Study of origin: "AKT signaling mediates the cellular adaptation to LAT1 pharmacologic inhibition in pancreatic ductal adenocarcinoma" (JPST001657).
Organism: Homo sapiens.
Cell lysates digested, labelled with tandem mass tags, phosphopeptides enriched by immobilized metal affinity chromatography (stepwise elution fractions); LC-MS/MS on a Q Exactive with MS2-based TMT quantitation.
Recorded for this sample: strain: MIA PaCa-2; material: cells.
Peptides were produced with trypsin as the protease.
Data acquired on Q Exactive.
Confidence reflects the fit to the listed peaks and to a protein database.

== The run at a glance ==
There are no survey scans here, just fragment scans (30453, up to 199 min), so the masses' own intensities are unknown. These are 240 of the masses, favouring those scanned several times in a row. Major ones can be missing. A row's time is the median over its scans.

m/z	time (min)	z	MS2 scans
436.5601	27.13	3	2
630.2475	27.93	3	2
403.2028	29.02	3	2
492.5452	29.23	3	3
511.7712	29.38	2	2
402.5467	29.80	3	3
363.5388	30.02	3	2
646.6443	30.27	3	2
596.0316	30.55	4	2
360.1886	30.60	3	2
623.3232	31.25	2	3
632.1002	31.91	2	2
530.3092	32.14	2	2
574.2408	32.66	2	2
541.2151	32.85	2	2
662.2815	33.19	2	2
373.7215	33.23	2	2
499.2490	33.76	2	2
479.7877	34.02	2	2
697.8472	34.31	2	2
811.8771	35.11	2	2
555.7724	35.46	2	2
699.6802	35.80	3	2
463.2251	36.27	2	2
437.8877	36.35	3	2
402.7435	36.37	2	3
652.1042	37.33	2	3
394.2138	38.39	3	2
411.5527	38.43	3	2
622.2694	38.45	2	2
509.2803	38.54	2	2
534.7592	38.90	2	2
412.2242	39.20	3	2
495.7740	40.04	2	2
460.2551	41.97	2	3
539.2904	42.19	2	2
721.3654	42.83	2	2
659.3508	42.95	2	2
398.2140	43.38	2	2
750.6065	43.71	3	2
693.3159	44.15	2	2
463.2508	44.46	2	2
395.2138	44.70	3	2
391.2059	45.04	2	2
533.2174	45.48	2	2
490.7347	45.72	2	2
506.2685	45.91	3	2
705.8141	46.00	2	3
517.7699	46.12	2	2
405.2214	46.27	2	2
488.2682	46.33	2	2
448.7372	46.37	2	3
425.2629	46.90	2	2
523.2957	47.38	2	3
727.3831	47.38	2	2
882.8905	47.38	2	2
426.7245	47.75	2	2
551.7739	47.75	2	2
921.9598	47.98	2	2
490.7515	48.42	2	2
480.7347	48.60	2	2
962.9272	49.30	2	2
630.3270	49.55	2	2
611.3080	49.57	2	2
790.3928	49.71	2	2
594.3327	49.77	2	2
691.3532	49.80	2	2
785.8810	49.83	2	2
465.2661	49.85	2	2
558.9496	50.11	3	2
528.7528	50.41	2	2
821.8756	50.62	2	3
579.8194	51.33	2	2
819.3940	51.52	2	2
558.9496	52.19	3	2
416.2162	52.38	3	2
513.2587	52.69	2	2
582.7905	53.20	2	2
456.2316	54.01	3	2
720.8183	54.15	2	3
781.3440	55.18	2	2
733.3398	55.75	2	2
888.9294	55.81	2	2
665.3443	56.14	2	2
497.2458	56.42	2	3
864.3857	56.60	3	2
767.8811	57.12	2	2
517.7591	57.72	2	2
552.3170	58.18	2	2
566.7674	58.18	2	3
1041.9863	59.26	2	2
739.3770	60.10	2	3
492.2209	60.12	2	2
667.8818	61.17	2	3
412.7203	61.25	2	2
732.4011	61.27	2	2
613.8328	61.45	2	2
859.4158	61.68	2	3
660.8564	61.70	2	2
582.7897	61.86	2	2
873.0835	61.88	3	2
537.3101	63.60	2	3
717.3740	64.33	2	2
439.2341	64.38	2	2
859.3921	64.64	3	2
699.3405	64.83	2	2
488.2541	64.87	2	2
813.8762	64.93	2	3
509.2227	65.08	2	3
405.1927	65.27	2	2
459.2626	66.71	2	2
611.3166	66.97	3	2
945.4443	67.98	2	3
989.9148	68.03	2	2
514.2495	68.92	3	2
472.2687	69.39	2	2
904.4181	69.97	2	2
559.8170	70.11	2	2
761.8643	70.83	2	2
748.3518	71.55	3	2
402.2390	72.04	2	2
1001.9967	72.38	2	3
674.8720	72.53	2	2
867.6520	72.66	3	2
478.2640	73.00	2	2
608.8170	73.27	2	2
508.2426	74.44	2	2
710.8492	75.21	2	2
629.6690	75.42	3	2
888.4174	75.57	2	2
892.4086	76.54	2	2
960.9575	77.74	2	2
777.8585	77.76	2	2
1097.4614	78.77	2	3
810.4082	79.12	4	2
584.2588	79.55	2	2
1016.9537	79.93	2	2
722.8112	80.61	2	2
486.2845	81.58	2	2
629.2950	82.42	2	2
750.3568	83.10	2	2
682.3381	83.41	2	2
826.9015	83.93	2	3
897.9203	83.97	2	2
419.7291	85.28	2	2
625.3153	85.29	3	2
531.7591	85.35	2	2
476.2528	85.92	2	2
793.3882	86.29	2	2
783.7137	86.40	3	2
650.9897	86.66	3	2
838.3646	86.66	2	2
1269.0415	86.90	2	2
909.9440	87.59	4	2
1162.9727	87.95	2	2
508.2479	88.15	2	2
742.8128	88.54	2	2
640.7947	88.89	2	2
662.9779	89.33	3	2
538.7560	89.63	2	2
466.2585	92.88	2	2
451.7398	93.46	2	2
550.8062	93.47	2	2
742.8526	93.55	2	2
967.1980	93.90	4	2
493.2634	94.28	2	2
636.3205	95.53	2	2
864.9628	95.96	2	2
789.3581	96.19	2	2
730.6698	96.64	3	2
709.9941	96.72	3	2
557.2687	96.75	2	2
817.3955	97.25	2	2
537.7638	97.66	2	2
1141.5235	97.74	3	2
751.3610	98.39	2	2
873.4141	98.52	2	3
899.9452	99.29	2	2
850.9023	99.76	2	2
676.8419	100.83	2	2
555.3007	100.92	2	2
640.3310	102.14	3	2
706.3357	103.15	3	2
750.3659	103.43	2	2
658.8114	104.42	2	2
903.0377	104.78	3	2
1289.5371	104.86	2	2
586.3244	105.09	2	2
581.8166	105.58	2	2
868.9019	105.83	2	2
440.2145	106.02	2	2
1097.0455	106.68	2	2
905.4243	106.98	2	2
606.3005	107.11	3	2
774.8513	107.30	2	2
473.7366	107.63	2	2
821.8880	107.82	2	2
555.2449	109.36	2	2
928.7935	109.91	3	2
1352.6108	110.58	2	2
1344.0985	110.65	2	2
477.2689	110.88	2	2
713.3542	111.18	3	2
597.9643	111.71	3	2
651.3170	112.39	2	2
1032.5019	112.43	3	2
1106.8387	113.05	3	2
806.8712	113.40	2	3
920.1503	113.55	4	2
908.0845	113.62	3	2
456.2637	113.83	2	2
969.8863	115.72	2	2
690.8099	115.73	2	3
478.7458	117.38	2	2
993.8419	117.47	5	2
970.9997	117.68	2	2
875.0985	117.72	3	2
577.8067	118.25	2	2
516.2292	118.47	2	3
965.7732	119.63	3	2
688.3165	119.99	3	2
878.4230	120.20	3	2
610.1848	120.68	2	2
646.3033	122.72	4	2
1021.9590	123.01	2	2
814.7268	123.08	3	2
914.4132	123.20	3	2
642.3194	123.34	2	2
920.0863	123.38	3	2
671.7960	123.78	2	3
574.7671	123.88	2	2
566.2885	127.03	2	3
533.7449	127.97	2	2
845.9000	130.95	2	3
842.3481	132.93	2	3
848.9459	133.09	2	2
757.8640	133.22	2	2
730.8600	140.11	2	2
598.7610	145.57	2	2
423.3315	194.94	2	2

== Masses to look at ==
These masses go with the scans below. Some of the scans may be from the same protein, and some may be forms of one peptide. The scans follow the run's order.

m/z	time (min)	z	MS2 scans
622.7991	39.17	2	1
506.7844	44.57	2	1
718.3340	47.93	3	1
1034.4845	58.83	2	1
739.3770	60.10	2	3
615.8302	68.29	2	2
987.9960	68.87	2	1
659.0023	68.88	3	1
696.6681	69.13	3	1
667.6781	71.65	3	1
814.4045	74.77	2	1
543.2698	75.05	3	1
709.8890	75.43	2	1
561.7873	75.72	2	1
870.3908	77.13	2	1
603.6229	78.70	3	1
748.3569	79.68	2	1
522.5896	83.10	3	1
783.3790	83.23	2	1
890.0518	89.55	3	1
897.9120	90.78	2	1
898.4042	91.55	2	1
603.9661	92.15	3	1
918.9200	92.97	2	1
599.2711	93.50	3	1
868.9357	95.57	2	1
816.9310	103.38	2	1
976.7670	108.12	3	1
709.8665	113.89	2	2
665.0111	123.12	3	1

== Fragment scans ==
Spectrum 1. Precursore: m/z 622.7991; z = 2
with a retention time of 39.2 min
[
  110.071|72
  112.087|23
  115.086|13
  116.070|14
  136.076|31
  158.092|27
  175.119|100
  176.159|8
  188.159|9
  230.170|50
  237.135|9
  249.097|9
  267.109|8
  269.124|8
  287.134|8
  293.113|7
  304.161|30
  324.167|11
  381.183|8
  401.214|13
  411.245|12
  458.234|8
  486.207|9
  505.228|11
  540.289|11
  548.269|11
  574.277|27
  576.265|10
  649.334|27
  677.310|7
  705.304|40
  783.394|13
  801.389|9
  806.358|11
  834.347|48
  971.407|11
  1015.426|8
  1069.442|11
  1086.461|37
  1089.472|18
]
Identified fragments:
- 175.119: y1
- 411.245: y3
- 540.289: y4
- 505.228: b2
- 576.265: b3
- 705.304: b4
- 834.347: b5
- 971.407: b6
- 486.207: b6^2
- 158.092: y1-NH3
- 548.269: a3
- 677.310: a4
- 806.358: a5
- 237.135: internal HV
- 249.097: internal EH-H2O
- 267.109: internal EH
- 110.071: immonium H
- 112.087: immonium R-NH3
- 230.170: cleaved tag
Best hit: [+229.1629]-C[+57.0215]N[+0.9840]AEEHVR (98%)
Protein: Lysosome-associated membrane glycoprotein 1 (LAMP1, P11279)

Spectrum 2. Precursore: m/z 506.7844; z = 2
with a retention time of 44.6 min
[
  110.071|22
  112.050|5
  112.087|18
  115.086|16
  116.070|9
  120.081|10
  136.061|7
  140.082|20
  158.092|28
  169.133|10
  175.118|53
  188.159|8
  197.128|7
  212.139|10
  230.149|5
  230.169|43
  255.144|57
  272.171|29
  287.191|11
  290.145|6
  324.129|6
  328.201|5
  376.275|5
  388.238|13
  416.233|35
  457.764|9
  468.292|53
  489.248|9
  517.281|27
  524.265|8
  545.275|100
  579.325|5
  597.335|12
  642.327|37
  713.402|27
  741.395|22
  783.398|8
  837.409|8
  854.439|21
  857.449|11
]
Identified fragments:
- 175.118: y1
- 272.171: y2
- 468.292: y4
- 597.335: y5
- 287.191: b1
- 416.233: b2
- 545.275: b3
- 642.327: b4
- 741.395: b5
- 158.092: y1-NH3
- 255.144: y2-NH3
- 579.325: y5-H2O
- 388.238: a2
- 517.281: a3
- 713.402: a5
- 169.133: internal PV-CO
- 197.128: internal PV
- 112.087: immonium R-NH3
- 230.169: cleaved tag
Best hit: [+229.1629]-GEEPVPR (99%)
Protein: Leucine rich adaptor protein 1-like (LURAP1L, Q8IV03)

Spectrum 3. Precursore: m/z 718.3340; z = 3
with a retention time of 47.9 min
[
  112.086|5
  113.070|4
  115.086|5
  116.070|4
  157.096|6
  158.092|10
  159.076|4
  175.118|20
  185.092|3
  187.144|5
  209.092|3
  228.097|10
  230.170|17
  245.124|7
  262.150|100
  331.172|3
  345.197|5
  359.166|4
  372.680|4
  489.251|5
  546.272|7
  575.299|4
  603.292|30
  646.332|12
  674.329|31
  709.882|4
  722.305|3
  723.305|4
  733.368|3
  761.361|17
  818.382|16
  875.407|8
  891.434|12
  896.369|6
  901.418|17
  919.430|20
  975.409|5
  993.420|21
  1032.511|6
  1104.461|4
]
Identified fragments:
- 175.118: y1
- 262.150: y2
- 722.305: y8
- 896.369: y10
- 993.420: y11
- 345.197: b1
- 489.251: b3
- 546.272: b4
- 603.292: b5
- 674.329: b6
- 761.361: b7
- 818.382: b8
- 919.430: b9
- 1032.511: b10
- 158.092: y1-NH3
- 245.124: y2-NH3
- 359.166: y3-H2O
- 975.409: y11-H2O
- 1104.461: y12-NH3
- 901.418: b9-H2O
- 575.299: a5
- 646.332: a6
- 733.368: a7
- 891.434: a9
- 157.096: internal PS-CO
- 159.076: internal AS
- 185.092: internal PS
- 112.086: immonium R-NH3
- 230.170: cleaved tag
Best hit: [+229.1629]-DGSGGASGTLQPSSGGGSSN[+0.9840]SR (98%)
Protein: Cyclin-dependent kinase 12 (CDK12, Q9NYV4)

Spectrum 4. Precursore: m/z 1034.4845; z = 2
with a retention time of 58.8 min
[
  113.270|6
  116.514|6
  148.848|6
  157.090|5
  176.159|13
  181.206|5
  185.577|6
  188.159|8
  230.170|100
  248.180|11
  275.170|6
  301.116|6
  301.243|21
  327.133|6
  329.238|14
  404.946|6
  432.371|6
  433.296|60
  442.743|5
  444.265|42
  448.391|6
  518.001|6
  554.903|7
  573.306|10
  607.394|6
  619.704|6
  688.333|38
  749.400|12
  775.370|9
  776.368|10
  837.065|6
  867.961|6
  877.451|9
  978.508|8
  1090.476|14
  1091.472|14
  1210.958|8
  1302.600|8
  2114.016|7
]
Identified fragments:
- 433.296: y2
- 749.400: y5
- 877.451: y6
- 978.508: y7
- 329.238: b1
- 444.265: b2
- 573.306: b3
- 688.333: b4
- 775.370: b5
- 1090.476: b8
- 301.243: a1
- 230.170: cleaved tag
- 1091.472: b8 iso1
Best hit: [+229.1629]-VDEDSAEDTQSNDGK[+229.1629] (90%)
Protein: STE20-like serine/threonine-protein kinase (SLK, Q9H2G2)

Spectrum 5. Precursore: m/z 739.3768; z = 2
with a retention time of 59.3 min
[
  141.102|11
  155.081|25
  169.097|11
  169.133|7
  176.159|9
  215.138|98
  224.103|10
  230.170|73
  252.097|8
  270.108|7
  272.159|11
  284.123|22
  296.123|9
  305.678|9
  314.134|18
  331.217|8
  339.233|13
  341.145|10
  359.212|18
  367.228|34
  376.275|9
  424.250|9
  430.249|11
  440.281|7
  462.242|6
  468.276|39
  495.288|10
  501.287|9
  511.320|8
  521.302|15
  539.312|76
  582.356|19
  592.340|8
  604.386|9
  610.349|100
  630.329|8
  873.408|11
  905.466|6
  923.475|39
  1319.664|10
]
Identified fragments:
- 215.138: y2
- 272.159: y3
- 367.228: b1
- 468.276: b2
- 539.312: b3
- 610.349: b4
- 923.475: b7
- 462.242: b7^2
- 521.302: b3-H2O
- 592.340: b4-H2O
- 905.466: b7-H2O
- 339.233: a1
- 440.281: a2
- 511.320: a3
- 582.356: a4
- 141.102: internal AP-CO
- 155.081: internal GP
- 169.097: internal AP
- 270.108: internal DGP
- 284.123: internal DPA
- 296.123: internal PTD-H2O
- 314.134: internal PTD
- 341.145: internal PADG
- 230.170: cleaved tag
Best hit: [+229.1629]-HTAAPTDPADGPV (99%)
Protein: Proteolipid protein 2 (PLP2, Q04941)

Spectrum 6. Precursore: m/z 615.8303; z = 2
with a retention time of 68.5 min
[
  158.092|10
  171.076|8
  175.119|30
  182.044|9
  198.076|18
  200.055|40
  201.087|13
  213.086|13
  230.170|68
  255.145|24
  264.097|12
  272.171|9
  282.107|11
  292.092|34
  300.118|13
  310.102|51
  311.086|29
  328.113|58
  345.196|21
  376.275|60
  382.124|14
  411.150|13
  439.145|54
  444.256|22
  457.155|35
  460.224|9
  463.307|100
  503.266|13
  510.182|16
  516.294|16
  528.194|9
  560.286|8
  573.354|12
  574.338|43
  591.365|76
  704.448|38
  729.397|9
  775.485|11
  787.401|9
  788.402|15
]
Identified fragments: no ion series assigned
Best hit: no reliable match

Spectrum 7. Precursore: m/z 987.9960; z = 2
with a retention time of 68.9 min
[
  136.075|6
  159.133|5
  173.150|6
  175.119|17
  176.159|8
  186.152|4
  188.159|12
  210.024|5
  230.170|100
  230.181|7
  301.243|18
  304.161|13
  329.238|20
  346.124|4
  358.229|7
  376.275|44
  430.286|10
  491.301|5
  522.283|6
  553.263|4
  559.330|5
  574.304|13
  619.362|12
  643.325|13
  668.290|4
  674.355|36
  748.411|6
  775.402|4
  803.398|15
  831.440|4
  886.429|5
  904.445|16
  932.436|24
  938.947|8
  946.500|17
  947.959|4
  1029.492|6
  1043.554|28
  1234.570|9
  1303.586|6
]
Identified fragments:
- 376.275: y1
- 491.301: y2
- 619.362: y3
- 748.411: y4
- 946.500: y6
- 1043.554: y7
- 522.283: y7^2
- 329.238: b1
- 430.286: b2
- 559.330: b3
- 674.355: b4
- 803.398: b5
- 932.436: b6
- 1029.492: b7
- 831.440: y5-H2O
- 301.243: a1
- 775.402: a5
- 904.445: a6
- 346.124: internal TED
- 553.263: internal PPTEQ
- 668.290: internal PPTEQD
- 230.170: cleaved tag
Best hit: [+229.1629]-VTEDEEPPTEQDK[+229.1629] (99%)
Protein: Importin-11 (IPO11, Q9UI26)

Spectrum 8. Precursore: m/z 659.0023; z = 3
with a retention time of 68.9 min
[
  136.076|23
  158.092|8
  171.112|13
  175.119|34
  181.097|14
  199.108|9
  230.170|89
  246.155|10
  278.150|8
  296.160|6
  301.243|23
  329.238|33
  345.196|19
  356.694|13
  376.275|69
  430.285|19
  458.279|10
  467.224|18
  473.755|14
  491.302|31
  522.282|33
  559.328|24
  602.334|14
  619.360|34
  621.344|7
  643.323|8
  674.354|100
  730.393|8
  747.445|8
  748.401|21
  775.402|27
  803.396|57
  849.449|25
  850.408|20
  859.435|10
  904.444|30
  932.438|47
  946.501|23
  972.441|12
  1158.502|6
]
The same neutral mass as scan 7, at another charge and at about the same time. Shared peaks include that scan's b5, b6, y1, y2, y3, y4, y6 and y7^2.
Identified fragments:
- 376.275: y1
- 491.302: y2
- 246.155: y2^2
- 619.360: y3
- 748.401: y4
- 849.449: y5
- 946.501: y6
- 473.755: y6^2
- 522.282: y7^2
- 329.238: b1
- 430.285: b2
- 559.328: b3
- 674.354: b4
- 803.396: b5
- 932.438: b6
- 602.334: y3-NH3
- 730.393: y4-H2O
- 301.243: a1
- 775.402: a5
- 904.444: a6
- 171.112: internal PT-CO
- 181.097: internal PT-H2O
- 199.108: internal PT
- 278.150: internal PPT-H2O
- 296.160: internal PPT
- 230.170: cleaved tag
Best hit: [+229.1629]-VTEDEEPPTEQDK[+229.1629] (99%)
Protein: Importin-11 (IPO11, Q9UI26)

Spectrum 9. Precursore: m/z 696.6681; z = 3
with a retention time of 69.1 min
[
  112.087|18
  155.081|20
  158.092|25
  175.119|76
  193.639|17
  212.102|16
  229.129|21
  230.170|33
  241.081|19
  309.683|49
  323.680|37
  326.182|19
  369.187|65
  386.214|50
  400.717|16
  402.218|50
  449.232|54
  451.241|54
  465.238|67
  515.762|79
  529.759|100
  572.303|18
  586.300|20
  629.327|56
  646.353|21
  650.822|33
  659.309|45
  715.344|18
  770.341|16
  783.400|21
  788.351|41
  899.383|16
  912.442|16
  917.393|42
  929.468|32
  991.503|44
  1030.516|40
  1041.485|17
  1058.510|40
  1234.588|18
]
Identified fragments:
- 175.119: y1
- 386.214: y4
- 659.309: y7
- 788.351: y8
- 917.393: y9
- 193.639: b1^2
- 646.353: b3
- 323.680: b3^2
- 400.717: b5^2
- 929.468: b6
- 465.238: b6^2
- 1058.510: b7
- 529.759: b7^2
- 586.300: b8^2
- 650.822: b9^2
- 715.344: b10^2
- 158.092: y1-NH3
- 369.187: y4-NH3
- 770.341: y8-H2O
- 899.383: y9-H2O
- 629.327: b3-NH3
- 783.400: b5-NH3
- 912.442: b6-NH3
- 1041.485: b7-NH3
- 1030.516: a7
- 155.081: internal PG
- 212.102: internal PGG
- 112.087: immonium R-NH3
- 230.170: cleaved tag
Best hit: [+229.1629]-RMEPGEELEEEGSPGGR (99%)
Protein: UPF0696 protein C11orf68 (C11orf68, Q9H3H3)

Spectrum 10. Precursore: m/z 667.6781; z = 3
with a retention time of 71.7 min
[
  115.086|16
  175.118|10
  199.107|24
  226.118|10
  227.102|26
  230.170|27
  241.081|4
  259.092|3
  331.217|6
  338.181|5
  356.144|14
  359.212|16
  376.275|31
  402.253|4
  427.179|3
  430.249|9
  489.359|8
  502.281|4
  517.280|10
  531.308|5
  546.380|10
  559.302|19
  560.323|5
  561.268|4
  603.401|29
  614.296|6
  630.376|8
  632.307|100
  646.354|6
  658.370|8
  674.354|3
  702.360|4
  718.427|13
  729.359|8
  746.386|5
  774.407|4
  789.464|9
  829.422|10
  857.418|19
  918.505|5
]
Identified fragments:
- 376.275: y1
- 489.359: y2
- 546.380: y3
- 603.401: y4
- 718.427: y5
- 789.464: y6
- 918.505: y7
- 359.212: b1
- 430.249: b2
- 517.280: b3
- 632.307: b4
- 729.359: b5
- 857.418: b6
- 614.296: b4-H2O
- 331.217: a1
- 402.253: a2
- 829.422: a6
- 199.107: internal PE-CO
- 226.118: internal PQ
- 227.102: internal PE
- 241.081: internal EE-H2O
- 259.092: internal EE
- 356.144: internal PEE
- 427.179: internal PEEA
- 230.170: cleaved tag
Best hit: [+229.1629]-EASDPQPEEADGGLK[+229.1629] (99%)
Protein: F-actin-capping protein subunit alpha-1 (CAPZA1, P52907)

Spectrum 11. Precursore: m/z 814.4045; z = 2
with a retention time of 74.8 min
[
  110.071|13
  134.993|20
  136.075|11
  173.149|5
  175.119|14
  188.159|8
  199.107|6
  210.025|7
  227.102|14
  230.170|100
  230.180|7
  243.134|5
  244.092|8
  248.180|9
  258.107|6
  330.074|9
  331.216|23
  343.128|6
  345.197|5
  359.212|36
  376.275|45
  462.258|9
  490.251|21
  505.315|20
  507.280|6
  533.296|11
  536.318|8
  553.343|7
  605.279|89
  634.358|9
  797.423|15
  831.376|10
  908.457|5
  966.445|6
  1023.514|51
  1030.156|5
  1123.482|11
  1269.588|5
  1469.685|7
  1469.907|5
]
Identified fragments:
- 376.275: y1
- 505.315: y2
- 634.358: y3
- 797.423: y4
- 1023.514: y6
- 1269.588: y8
- 359.212: b1
- 490.251: b2
- 605.279: b3
- 831.376: b5
- 1123.482: b7
- 908.457: y5-H2O
- 331.216: a1
- 462.258: a2
- 199.107: internal PE-CO
- 227.102: internal PE
- 136.075: immonium Y
- 230.170: cleaved tag
Best hit: [+229.1629]-EMDPEYEEK[+229.1629] (90%)
Protein: SWI/SNF-related matrix-associated actin-dependent regulator of chromatin subfamily A member 1 (SMARCA1, P28370)

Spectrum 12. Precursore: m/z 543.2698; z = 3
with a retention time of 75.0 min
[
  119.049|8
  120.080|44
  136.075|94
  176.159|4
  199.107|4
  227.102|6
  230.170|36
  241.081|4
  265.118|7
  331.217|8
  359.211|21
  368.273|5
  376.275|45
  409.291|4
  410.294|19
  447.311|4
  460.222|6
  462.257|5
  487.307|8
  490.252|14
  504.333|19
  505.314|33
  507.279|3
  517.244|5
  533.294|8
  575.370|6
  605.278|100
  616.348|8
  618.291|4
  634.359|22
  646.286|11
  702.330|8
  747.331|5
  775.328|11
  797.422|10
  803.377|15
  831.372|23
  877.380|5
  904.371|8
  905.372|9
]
Same neutral mass as scan 11, at another charge and at about the same time. The peaks in common include scan 11's b1, b2, b3, b5, y1, y2, y3 and y4.
Identified fragments:
- 376.275: y1
- 505.314: y2
- 634.359: y3
- 797.422: y4
- 359.211: b1
- 490.252: b2
- 605.278: b3
- 702.330: b4
- 831.372: b5
- 487.307: y2-H2O
- 616.348: y3-H2O
- 331.217: a1
- 462.257: a2
- 803.377: a5
- 199.107: internal PE-CO
- 227.102: internal PE
- 136.075: immonium Y
- 230.170: cleaved tag
Best hit: [+229.1629]-EMDPEYEEK[+229.1629] (99%)
Protein: SWI/SNF-related matrix-associated actin-dependent regulator of chromatin subfamily A member 1 (SMARCA1, P28370)

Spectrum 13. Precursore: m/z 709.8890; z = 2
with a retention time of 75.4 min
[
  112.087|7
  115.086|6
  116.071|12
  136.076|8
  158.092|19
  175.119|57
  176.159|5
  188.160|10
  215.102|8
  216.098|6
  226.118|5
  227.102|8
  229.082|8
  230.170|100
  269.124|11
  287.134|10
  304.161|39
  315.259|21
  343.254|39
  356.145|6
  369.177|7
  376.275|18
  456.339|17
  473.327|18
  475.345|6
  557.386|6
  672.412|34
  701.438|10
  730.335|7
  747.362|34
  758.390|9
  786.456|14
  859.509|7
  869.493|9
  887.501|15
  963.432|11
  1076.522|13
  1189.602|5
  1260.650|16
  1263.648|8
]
Identified fragments:
- 175.119: y1
- 304.161: y2
- 747.362: y6
- 963.432: y8
- 1076.522: y9
- 343.254: b1
- 456.339: b2
- 557.386: b3
- 672.412: b4
- 786.456: b5
- 887.501: b6
- 158.092: y1-NH3
- 287.134: y2-NH3
- 730.335: y6-NH3
- 869.493: b6-H2O
- 315.259: a1
- 859.509: a6
- 216.098: internal NT
- 112.087: immonium R-NH3
- 230.170: cleaved tag
Best hit: [+229.1629]-LITDNTVEER (99%)
Protein: SWI/SNF-related matrix-associated actin-dependent regulator of chromatin subfamily A member 1 (SMARCA1, P28370)

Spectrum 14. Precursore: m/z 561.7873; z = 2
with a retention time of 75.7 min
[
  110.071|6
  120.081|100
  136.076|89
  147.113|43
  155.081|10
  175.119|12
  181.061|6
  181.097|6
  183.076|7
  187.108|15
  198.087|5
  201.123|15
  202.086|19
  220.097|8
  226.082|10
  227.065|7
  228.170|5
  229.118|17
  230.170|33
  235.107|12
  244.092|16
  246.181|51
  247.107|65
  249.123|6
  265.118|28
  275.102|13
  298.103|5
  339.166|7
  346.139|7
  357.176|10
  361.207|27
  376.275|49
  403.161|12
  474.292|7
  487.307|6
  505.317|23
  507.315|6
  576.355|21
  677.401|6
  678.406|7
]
Identified fragments: no ion series assigned
Best hit: no confident match

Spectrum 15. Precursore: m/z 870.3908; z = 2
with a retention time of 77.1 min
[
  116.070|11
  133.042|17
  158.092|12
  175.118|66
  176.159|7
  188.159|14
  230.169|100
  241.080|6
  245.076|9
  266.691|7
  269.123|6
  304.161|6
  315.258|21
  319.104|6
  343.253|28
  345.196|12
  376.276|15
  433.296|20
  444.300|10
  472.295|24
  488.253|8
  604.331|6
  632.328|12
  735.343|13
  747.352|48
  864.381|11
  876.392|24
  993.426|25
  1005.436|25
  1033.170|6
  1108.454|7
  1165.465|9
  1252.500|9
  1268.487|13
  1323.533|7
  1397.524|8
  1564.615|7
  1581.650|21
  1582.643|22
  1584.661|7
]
Identified fragments:
- 175.118: y1
- 304.161: y2
- 735.343: y6
- 864.381: y7
- 993.426: y8
- 1108.454: y9
- 1268.487: y10
- 1397.524: y11
- 343.253: b1
- 472.295: b2
- 632.328: b3
- 747.352: b4
- 876.392: b5
- 1005.436: b6
- 1165.465: b7
- 1252.500: b8
- 1323.533: b9
- 158.092: y1-NH3
- 315.258: a1
- 444.300: a2
- 604.331: a3
- 245.076: internal DE
- 319.104: internal C[+57.0215]SA
- 133.042: immonium C(cam)
- 230.169: cleaved tag
Best hit: [+229.1629]-LEC[+57.0215]DEEC[+57.0215]SALER (99%)
Protein: Transcriptional repressor NF-X1 (NFX1, Q12986)

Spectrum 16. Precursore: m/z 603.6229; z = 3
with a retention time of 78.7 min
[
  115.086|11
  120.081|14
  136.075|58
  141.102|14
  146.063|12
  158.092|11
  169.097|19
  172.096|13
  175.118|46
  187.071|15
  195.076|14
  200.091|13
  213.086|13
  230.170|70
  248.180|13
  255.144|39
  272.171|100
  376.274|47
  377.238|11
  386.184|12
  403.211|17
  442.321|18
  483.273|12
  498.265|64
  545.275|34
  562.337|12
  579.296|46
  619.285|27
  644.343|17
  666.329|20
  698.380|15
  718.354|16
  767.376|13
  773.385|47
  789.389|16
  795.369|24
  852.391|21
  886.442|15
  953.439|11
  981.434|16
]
Identified fragments:
- 175.118: y1
- 272.171: y2
- 498.265: y4
- 698.380: y6
- 377.238: b1
- 579.296: b3
- 666.329: b4
- 795.369: b5
- 852.391: b6
- 981.434: b7
- 158.092: y1-NH3
- 255.144: y2-NH3
- 767.376: a5
- 953.439: a7
- 187.071: internal EG
- 120.081: immonium F
- 230.170: cleaved tag
Best hit: [+229.1629]-FSDSEGEETVPEPR isolated at M+1 (99%)
Protein: Battenin (CLN3, Q13286)

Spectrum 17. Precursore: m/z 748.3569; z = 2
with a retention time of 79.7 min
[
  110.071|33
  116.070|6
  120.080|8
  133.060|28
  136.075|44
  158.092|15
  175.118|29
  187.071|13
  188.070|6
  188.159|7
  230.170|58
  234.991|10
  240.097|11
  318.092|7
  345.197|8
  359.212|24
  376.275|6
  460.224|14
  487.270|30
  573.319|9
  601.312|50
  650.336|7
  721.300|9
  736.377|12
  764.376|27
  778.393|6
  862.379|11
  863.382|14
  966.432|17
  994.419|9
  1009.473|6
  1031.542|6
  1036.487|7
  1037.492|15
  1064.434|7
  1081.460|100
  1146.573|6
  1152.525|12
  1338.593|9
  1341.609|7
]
Identified fragments:
- 175.118: y1
- 1036.487: y8
- 345.197: b1
- 460.224: b2
- 862.379: b5
- 158.092: y1-NH3
- 230.170: cleaved tag
Best hit: [+229.1629]-DDC[+57.0215]ELMLQSR (90%)
Protein: Centrosomal protein of 170 kDa (CEP170, Q5SW79)

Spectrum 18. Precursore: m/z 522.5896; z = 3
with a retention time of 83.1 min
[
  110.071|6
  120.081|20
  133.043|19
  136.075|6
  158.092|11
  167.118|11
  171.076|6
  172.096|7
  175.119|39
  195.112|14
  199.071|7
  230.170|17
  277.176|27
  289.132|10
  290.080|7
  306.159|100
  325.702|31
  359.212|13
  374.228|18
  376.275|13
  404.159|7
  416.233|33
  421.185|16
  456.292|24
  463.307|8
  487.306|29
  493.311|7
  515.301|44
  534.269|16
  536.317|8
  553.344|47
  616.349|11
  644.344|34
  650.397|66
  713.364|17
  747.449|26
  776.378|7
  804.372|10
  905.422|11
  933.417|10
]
Identified fragments:
- 175.119: y1
- 306.159: y2
- 421.185: y3
- 534.269: y4
- 359.212: b1
- 416.233: b2
- 515.301: b3
- 644.344: b4
- 804.372: b5
- 933.417: b6
- 158.092: y1-NH3
- 289.132: y2-NH3
- 404.159: y3-NH3
- 487.306: a3
- 616.349: a4
- 776.378: a5
- 905.422: a6
- 290.080: internal EC[+57.0215]
- 133.043: immonium C(cam)
- 230.170: cleaved tag
Best hit: [+229.1629]-EGVEC[+57.0215]EVIN[+0.9840]MR (99%)
Protein: Pyruvate dehydrogenase E1 component subunit beta, mitochondrial (PDHB, P11177)

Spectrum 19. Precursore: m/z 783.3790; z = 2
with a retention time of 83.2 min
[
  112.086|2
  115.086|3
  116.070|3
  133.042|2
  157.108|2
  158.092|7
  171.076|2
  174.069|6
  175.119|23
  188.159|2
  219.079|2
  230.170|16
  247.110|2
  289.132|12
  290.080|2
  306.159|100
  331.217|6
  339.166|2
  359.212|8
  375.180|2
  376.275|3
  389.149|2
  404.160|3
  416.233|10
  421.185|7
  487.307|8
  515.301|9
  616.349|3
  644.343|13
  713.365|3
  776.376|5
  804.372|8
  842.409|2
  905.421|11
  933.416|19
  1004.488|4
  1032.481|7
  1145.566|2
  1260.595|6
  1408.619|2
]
Same neutral mass as scan 18, in a different charge state and at about the same time. Shared peaks include that scan's b2, b3, b4, b5, b6, y1, y2 and y3.
Identified fragments:
- 175.119: y1
- 306.159: y2
- 421.185: y3
- 359.212: b1
- 416.233: b2
- 515.301: b3
- 644.343: b4
- 804.372: b5
- 933.416: b6
- 1032.481: b7
- 1145.566: b8
- 1260.595: b9
- 157.108: y1-H2O
- 158.092: y1-NH3
- 289.132: y2-NH3
- 404.160: y3-NH3
- 331.217: a1
- 487.307: a3
- 616.349: a4
- 776.376: a5
- 905.421: a6
- 1004.488: a7
- 290.080: internal EC[+57.0215]
- 389.149: internal VEC[+57.0215]
- 112.086: immonium R-NH3
- 133.042: immonium C(cam)
- 230.170: cleaved tag
Best hit: [+229.1629]-EGVEC[+57.0215]EVIN[+0.9840]MR (99%)
Protein: Pyruvate dehydrogenase E1 component subunit beta, mitochondrial (PDHB, P11177)

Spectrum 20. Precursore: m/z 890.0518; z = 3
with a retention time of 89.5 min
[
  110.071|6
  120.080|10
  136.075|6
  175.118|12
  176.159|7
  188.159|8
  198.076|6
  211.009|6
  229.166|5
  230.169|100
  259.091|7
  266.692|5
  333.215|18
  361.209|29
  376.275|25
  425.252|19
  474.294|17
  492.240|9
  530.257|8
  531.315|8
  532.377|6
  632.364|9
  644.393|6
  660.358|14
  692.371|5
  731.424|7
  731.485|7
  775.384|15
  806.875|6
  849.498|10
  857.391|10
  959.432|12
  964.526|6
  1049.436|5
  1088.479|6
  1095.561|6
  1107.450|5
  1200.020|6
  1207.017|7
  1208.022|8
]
Identified fragments:
- 376.275: y1
- 532.377: y2
- 266.692: y2^2
- 849.498: y5
- 425.252: y5^2
- 964.526: y6
- 1095.561: y7
- 361.209: b1
- 474.294: b2
- 531.315: b3
- 660.358: b4
- 775.384: b5
- 644.393: y3-NH3
- 731.424: y4-NH3
- 959.432: b7-H3PO4
- 1088.479: b8-H3PO4
- 333.215: a1
- 632.364: a4
- 857.391: p-H3PO4^3
- 259.091: internal EE
- 230.169: cleaved tag
Best hit: [+229.1629]-MLGEDS[+79.9663]DEEEEMDTSERK[+229.1629] (99%)
Protein: Kanadaptin (SLC4A1AP, Q9BWU0)

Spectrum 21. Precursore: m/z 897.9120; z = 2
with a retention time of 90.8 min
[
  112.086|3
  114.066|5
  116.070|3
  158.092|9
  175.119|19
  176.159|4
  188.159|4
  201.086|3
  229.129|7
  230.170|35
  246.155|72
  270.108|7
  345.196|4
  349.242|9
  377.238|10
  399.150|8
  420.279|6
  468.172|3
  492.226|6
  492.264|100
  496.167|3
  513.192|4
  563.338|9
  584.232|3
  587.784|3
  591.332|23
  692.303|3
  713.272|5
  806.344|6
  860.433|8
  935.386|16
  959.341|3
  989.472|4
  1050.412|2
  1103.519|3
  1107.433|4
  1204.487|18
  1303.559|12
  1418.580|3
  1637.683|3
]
Identified fragments:
- 175.119: y1
- 246.155: y2
- 492.226: y4
- 692.303: y6
- 806.344: y7
- 935.386: y8
- 1050.412: y9
- 1107.433: y10
- 1204.487: y11
- 1303.559: y12
- 1418.580: y13
- 377.238: b1
- 492.264: b2
- 591.332: b3
- 860.433: b6
- 989.472: b7
- 1103.519: b8
- 158.092: y1-NH3
- 229.129: y2-NH3
- 349.242: a1
- 563.338: a3
- 201.086: internal AE
- 270.108: internal PGD
- 399.150: internal PGDE
- 513.192: internal PGDEN
- 584.232: internal PGDENA
- 112.086: immonium R-NH3
- 230.170: cleaved tag
Best hit: [+229.1629]-FDVPGDENAEMDAR (99%)
Protein: Ras GTPase-activating-like protein IQGAP1 (IQGAP1, P46940)

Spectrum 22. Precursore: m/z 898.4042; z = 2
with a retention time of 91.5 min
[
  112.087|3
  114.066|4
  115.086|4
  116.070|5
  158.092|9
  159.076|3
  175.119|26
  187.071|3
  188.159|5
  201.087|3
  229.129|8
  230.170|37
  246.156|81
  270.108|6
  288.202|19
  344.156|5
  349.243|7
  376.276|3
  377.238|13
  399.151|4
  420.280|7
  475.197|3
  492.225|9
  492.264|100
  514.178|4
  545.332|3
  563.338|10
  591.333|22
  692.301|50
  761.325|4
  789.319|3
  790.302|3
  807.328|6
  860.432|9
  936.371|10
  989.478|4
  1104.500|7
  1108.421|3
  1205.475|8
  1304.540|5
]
Compared with scan 21, the neutral mass is about 0.98 Da heavier. Shared peaks include that scan's b2, b3, b6, b7, y1, y2, y4 and y6. Moved by the same mass: scan 21's b8 to 1104.500, y7 to 807.328, y8 to 936.371, y10 to 1108.421, y11 to 1205.475.
Identified fragments:
- 175.119: y1
- 246.156: y2
- 492.225: y4
- 692.301: y6
- 807.328: y7
- 936.371: y8
- 1108.421: y10
- 1205.475: y11
- 1304.540: y12
- 377.238: b1
- 492.264: b2
- 591.333: b3
- 860.432: b6
- 989.478: b7
- 1104.500: b8
- 158.092: y1-NH3
- 229.129: y2-NH3
- 344.156: y3-NH3
- 475.197: y4-NH3
- 789.319: y7-H2O
- 790.302: y7-NH3
- 349.243: a1
- 563.338: a3
- 159.076: internal N[+0.9840]A-CO
- 187.071: internal N[+0.9840]A
- 201.087: internal AE
- 270.108: internal PGD
- 399.151: internal PGDE
- 514.178: internal PGDEN[+0.9840]
- 112.087: immonium R-NH3
- 230.170: cleaved tag
Best hit: [+229.1629]-FDVPGDEN[+0.9840]AEMDAR (99%)
Protein: Ras GTPase-activating-like protein IQGAP1 (IQGAP1, P46940)

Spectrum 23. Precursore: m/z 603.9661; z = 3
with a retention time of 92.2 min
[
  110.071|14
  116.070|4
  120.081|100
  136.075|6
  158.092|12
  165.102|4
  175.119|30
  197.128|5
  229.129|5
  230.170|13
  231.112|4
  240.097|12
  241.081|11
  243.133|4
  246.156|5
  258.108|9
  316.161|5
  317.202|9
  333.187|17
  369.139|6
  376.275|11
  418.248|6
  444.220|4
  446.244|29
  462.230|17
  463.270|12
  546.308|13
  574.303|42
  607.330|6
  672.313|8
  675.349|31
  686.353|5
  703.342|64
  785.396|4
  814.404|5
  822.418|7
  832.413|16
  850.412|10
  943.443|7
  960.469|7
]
Identified fragments:
- 175.119: y1
- 246.156: y2
- 333.187: y3
- 462.230: y4
- 832.413: y7
- 960.469: y8
- 317.202: b1
- 446.244: b2
- 574.303: b3
- 703.342: b4
- 850.412: b5
- 158.092: y1-NH3
- 229.129: y2-NH3
- 316.161: y3-NH3
- 444.220: y4-H2O
- 814.404: y7-H2O
- 943.443: y8-NH3
- 418.248: a2
- 546.308: a3
- 675.349: a4
- 822.418: a5
- 240.097: internal EQ-H2O
- 243.133: internal LE
- 258.108: internal EQ
- 120.081: immonium F
- 230.170: cleaved tag
Best hit: [+229.1629]-SEQEFQEQLESAR (99%)
Protein: Methylcrotonoyl-CoA carboxylase subunit alpha, mitochondrial (MCCC1, Q96RQ3)

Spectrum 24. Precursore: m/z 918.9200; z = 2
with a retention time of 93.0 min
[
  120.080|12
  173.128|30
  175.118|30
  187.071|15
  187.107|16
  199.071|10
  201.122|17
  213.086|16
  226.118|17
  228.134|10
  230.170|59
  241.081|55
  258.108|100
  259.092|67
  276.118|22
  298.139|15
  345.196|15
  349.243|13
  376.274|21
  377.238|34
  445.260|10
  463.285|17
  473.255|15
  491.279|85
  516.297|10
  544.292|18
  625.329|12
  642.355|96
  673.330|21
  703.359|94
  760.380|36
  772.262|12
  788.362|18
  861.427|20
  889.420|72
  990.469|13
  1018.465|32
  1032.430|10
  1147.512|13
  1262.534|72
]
Identified fragments:
- 276.118: y2
- 377.238: b1
- 491.279: b2
- 703.359: b4
- 760.380: b5
- 889.420: b6
- 1018.465: b7
- 1147.512: b8
- 1262.534: b9
- 258.108: y2-H2O
- 259.092: y2-NH3
- 349.243: a1
- 463.285: a2
- 861.427: a6
- 990.469: a7
- 173.128: internal VT-CO
- 187.071: internal GE
- 201.122: internal VT
- 213.086: internal PD
- 228.134: internal VQ
- 120.080: immonium F
- 230.170: cleaved tag
Best hit: [+229.1629]-FNPDGEEEDVTVQE (99%)
Protein: Centrosomal protein of 170 kDa (CEP170, Q5SW79)

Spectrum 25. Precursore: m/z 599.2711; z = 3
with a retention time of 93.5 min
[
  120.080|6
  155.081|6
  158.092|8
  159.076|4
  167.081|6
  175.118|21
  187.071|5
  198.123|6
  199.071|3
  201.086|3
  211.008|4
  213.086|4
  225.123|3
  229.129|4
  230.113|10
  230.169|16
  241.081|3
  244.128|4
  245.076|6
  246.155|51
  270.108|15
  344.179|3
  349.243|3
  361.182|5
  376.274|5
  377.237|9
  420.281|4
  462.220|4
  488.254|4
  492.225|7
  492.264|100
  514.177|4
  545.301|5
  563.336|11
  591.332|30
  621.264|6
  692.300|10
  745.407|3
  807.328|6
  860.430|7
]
Same neutral mass as scan 22, in a different charge state, but 2 min later. Recurring here: scan 22's b2, b3, b6, y1, y2, y4, y6 and y7.
Identified fragments:
- 175.118: y1
- 246.155: y2
- 361.182: y3
- 492.225: y4
- 621.264: y5
- 692.300: y6
- 807.328: y7
- 377.237: b1
- 492.264: b2
- 591.332: b3
- 745.407: b5
- 860.430: b6
- 158.092: y1-NH3
- 229.129: y2-NH3
- 349.243: a1
- 563.336: a3
- 155.081: internal PG
- 159.076: internal N[+0.9840]A-CO
- 187.071: internal N[+0.9840]A
- 201.086: internal AE
- 245.076: internal DE
- 270.108: internal PGD
- 514.177: internal PGDEN[+0.9840]
- 120.080: immonium F
- 230.169: cleaved tag
Best hit: [+229.1629]-FDVPGDEN[+0.9840]AEMDAR (99%)
Protein: Ras GTPase-activating-like protein IQGAP1 (IQGAP1, P46940)

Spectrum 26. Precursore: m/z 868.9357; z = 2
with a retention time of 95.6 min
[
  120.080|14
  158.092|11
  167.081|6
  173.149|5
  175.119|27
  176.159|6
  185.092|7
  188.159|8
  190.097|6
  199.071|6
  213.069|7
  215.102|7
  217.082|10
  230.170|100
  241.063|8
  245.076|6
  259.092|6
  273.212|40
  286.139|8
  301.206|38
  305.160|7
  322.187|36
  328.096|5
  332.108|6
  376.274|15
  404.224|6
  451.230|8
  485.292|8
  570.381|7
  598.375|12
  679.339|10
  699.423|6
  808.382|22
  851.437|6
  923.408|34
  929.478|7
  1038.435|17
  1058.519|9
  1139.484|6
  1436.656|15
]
Identified fragments:
- 175.119: y1
- 322.187: y2
- 451.230: y3
- 679.339: y5
- 808.382: y6
- 923.408: y7
- 1038.435: y8
- 1139.484: y9
- 1436.656: y12
- 301.206: b1
- 485.292: b3
- 598.375: b4
- 699.423: b5
- 929.478: b7
- 1058.519: b8
- 158.092: y1-NH3
- 305.160: y2-NH3
- 273.212: a1
- 570.381: a4
- 167.081: internal PS-H2O
- 185.092: internal PS
- 199.071: internal TN[+0.9840]-H2O
- 217.082: internal TN[+0.9840]
- 245.076: internal DE
- 259.092: internal EE
- 332.108: internal TN[+0.9840]D
- 120.080: immonium F
- 230.170: cleaved tag
Best hit: [+229.1629]-APSLTN[+0.9840]DEVEEFR (90%)
Protein: Probable ATP-dependent RNA helicase DDX10 (DDX10, Q13206)

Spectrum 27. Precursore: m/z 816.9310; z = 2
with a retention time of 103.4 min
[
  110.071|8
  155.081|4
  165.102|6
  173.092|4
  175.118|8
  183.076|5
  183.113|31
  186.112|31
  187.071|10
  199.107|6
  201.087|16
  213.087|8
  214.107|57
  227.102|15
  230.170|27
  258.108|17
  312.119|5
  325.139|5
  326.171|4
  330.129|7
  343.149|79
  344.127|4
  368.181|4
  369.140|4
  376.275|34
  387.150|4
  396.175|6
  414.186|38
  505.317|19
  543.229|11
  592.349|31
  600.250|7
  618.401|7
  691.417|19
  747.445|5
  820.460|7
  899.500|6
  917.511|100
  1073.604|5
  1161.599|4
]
Identified fragments: no ion series assigned
Best hit: unidentified

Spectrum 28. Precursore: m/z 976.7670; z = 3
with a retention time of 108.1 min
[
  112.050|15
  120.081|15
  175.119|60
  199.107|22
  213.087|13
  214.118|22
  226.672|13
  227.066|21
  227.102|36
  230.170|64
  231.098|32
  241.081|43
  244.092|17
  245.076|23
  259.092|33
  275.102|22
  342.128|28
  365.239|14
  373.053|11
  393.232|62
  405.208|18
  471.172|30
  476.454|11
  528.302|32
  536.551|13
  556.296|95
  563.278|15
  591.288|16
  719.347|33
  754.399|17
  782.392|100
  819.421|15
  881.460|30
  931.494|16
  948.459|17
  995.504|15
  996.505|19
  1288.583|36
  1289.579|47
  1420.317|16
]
Identified fragments:
- 175.119: y1
- 405.208: y3
- 591.288: y4
- 719.347: y5
- 1288.583: y10
- 393.232: b1
- 556.296: b2
- 782.392: b4
- 881.460: b5
- 995.504: b6
- 365.239: a1
- 528.302: a2
- 754.399: a4
- 199.107: internal PE-CO
- 213.087: internal TE-H2O
- 214.118: internal VN
- 227.066: internal ED-H2O
- 227.102: internal PE
- 231.098: internal TE
- 241.081: internal EE-H2O
- 244.092: internal NE
- 245.076: internal ED
- 259.092: internal EE
- 342.128: internal PED
- 471.172: internal EPED
- 230.170: cleaved tag
- 996.505: b6 iso1
- 1289.579: y10 iso1
Best hit: [+229.1629]-YYPEVNEEEEEPEDEVQWTER (99%)
Protein: Kinesin-like protein KIF1A (KIF1A, Q12756)

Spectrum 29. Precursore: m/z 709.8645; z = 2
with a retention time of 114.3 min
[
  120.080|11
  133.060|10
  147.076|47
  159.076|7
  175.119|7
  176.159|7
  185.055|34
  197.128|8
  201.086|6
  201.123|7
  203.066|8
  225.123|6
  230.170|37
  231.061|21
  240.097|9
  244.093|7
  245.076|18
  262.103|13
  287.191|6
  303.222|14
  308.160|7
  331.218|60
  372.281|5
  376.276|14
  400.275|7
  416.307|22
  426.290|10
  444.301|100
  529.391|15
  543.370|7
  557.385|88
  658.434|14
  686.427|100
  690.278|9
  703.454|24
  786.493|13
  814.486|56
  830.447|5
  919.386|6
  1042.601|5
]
Identified fragments:
- 147.076: y1
- 262.103: y2
- 331.218: b1
- 444.301: b2
- 557.385: b3
- 686.427: b4
- 814.486: b5
- 1042.601: b7
- 244.093: y2-H2O
- 245.076: y2-NH3
- 426.290: b2-H2O
- 303.222: a1
- 416.307: a2
- 529.391: a3
- 658.434: a4
- 786.493: a5
- 203.066: internal DD-CO
- 231.061: internal DD
- 230.170: cleaved tag
Best hit: [+229.1629]-TLLEQLDDDQ (99%)
Protein: Pre-mRNA-processing factor 40 homolog A (PRPF40A, O75400)

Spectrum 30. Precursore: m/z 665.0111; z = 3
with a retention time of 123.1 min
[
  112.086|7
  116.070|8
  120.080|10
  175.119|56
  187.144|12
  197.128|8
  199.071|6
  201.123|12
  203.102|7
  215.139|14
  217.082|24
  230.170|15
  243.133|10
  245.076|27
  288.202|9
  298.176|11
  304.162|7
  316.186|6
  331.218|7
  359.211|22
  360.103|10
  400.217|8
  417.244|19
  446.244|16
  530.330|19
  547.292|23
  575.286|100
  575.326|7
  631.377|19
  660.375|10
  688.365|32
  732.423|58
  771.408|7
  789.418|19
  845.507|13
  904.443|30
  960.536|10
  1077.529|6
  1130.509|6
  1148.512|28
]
Identified fragments:
- 175.119: y1
- 304.162: y2
- 417.244: y3
- 530.330: y4
- 631.377: y5
- 732.423: y6
- 845.507: y7
- 960.536: y8
- 359.211: b1
- 446.244: b2
- 575.286: b3
- 688.365: b4
- 789.418: b5
- 904.443: b6
- 1148.512: b8
- 400.217: y3-NH3
- 771.408: b5-H2O
- 1130.509: b8-H2O
- 331.218: a1
- 547.292: a3
- 660.375: a4
- 187.144: internal LT-CO
- 197.128: internal LT-H2O
- 199.071: internal SE-H2O
- 203.102: internal TT
- 215.139: internal LT
- 217.082: internal SE
- 243.133: internal EL
- 245.076: internal DE
- 298.176: internal ITT-H2O
- 316.186: internal ITT
- 360.103: internal DED
- 112.086: immonium R-NH3
- 230.170: cleaved tag
Best hit: [+229.1629]-ESELTDEDITTILER (99%)
Protein: SWI/SNF-related matrix-associated actin-dependent regulator of chromatin subfamily A member 1 (SMARCA1, P28370)

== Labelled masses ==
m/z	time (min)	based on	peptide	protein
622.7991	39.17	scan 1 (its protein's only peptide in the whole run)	[+229.1629]-C[+57.0215]N[+0.9840]AEEHVR	LAMP1 (rests on one peptide)
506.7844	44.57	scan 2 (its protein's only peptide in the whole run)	[+229.1629]-GEEPVPR	LURAP1L (rests on one peptide)
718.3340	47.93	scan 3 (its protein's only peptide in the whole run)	[+229.1629]-DGSGGASGTLQPSSGGGSSN[+0.9840]SR	CDK12 (rests on one peptide)
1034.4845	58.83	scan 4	[+229.1629]-VDEDSAEDTQSNDGK[+229.1629]	SLK
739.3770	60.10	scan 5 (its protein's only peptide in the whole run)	[+229.1629]-HTAAPTDPADGPV	PLP2 (rests on one peptide)
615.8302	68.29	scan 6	unknown	-
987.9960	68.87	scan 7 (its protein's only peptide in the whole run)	[+229.1629]-VTEDEEPPTEQDK[+229.1629]	IPO11 (rests on one peptide)
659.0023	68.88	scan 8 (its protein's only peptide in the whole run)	[+229.1629]-VTEDEEPPTEQDK[+229.1629]	IPO11 (rests on one peptide)
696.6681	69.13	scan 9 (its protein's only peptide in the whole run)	[+229.1629]-RMEPGEELEEEGSPGGR	C11orf68 (rests on one peptide)
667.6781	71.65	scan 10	[+229.1629]-EASDPQPEEADGGLK[+229.1629]	CAPZA1
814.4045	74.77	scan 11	[+229.1629]-EMDPEYEEK[+229.1629]	SMARCA1
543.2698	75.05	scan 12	[+229.1629]-EMDPEYEEK[+229.1629]	SMARCA1
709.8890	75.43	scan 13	[+229.1629]-LITDNTVEER	SMARCA1
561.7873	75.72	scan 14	unknown	-
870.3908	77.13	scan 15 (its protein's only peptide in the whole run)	[+229.1629]-LEC[+57.0215]DEEC[+57.0215]SALER	NFX1 (rests on one peptide)
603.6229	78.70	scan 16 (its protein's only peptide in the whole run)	[+229.1629]-FSDSEGEETVPEPR isolated at M+1	CLN3 (rests on one peptide)
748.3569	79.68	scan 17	[+229.1629]-DDC[+57.0215]ELMLQSR	CEP170
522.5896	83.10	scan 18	[+229.1629]-EGVEC[+57.0215]EVIN[+0.9840]MR	PDHB
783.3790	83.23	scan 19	[+229.1629]-EGVEC[+57.0215]EVIN[+0.9840]MR	PDHB
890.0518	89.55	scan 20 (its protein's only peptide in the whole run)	[+229.1629]-MLGEDS[+79.9663]DEEEEMDTSERK[+229.1629]	SLC4A1AP (rests on one peptide)
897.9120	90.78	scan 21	[+229.1629]-FDVPGDENAEMDAR	IQGAP1
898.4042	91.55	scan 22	[+229.1629]-FDVPGDEN[+0.9840]AEMDAR	IQGAP1
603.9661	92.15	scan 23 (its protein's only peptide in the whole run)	[+229.1629]-SEQEFQEQLESAR	MCCC1 (rests on one peptide)
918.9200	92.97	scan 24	[+229.1629]-FNPDGEEEDVTVQE	CEP170
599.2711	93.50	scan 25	[+229.1629]-FDVPGDEN[+0.9840]AEMDAR	IQGAP1
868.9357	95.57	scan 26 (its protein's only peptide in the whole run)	[+229.1629]-APSLTN[+0.9840]DEVEEFR	DDX10 (rests on one peptide)
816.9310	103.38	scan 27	unknown	-
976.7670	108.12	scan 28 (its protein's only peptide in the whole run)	[+229.1629]-YYPEVNEEEEEPEDEVQWTER	KIF1A (rests on one peptide)
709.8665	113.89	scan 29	[+229.1629]-TLLEQLDDDQ	PRPF40A
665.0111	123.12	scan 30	[+229.1629]-ESELTDEDITTILER	SMARCA1

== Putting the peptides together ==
- Scans 11, 12, 13 and 30: 3 peptides of SWI/SNF-related matrix-associated actin-dependent regulator of chromatin subfamily A member 1 (SMARCA1, P28370). These scans cover residues 78-86, 610-619 and 669-683 of its 1042 residues.
- Scans 17 and 24: 2 peptides of Centrosomal protein of 170 kDa (CEP170, Q5SW79). These scans cover residues 28-37 and 1571-1584 of its 1584 residues.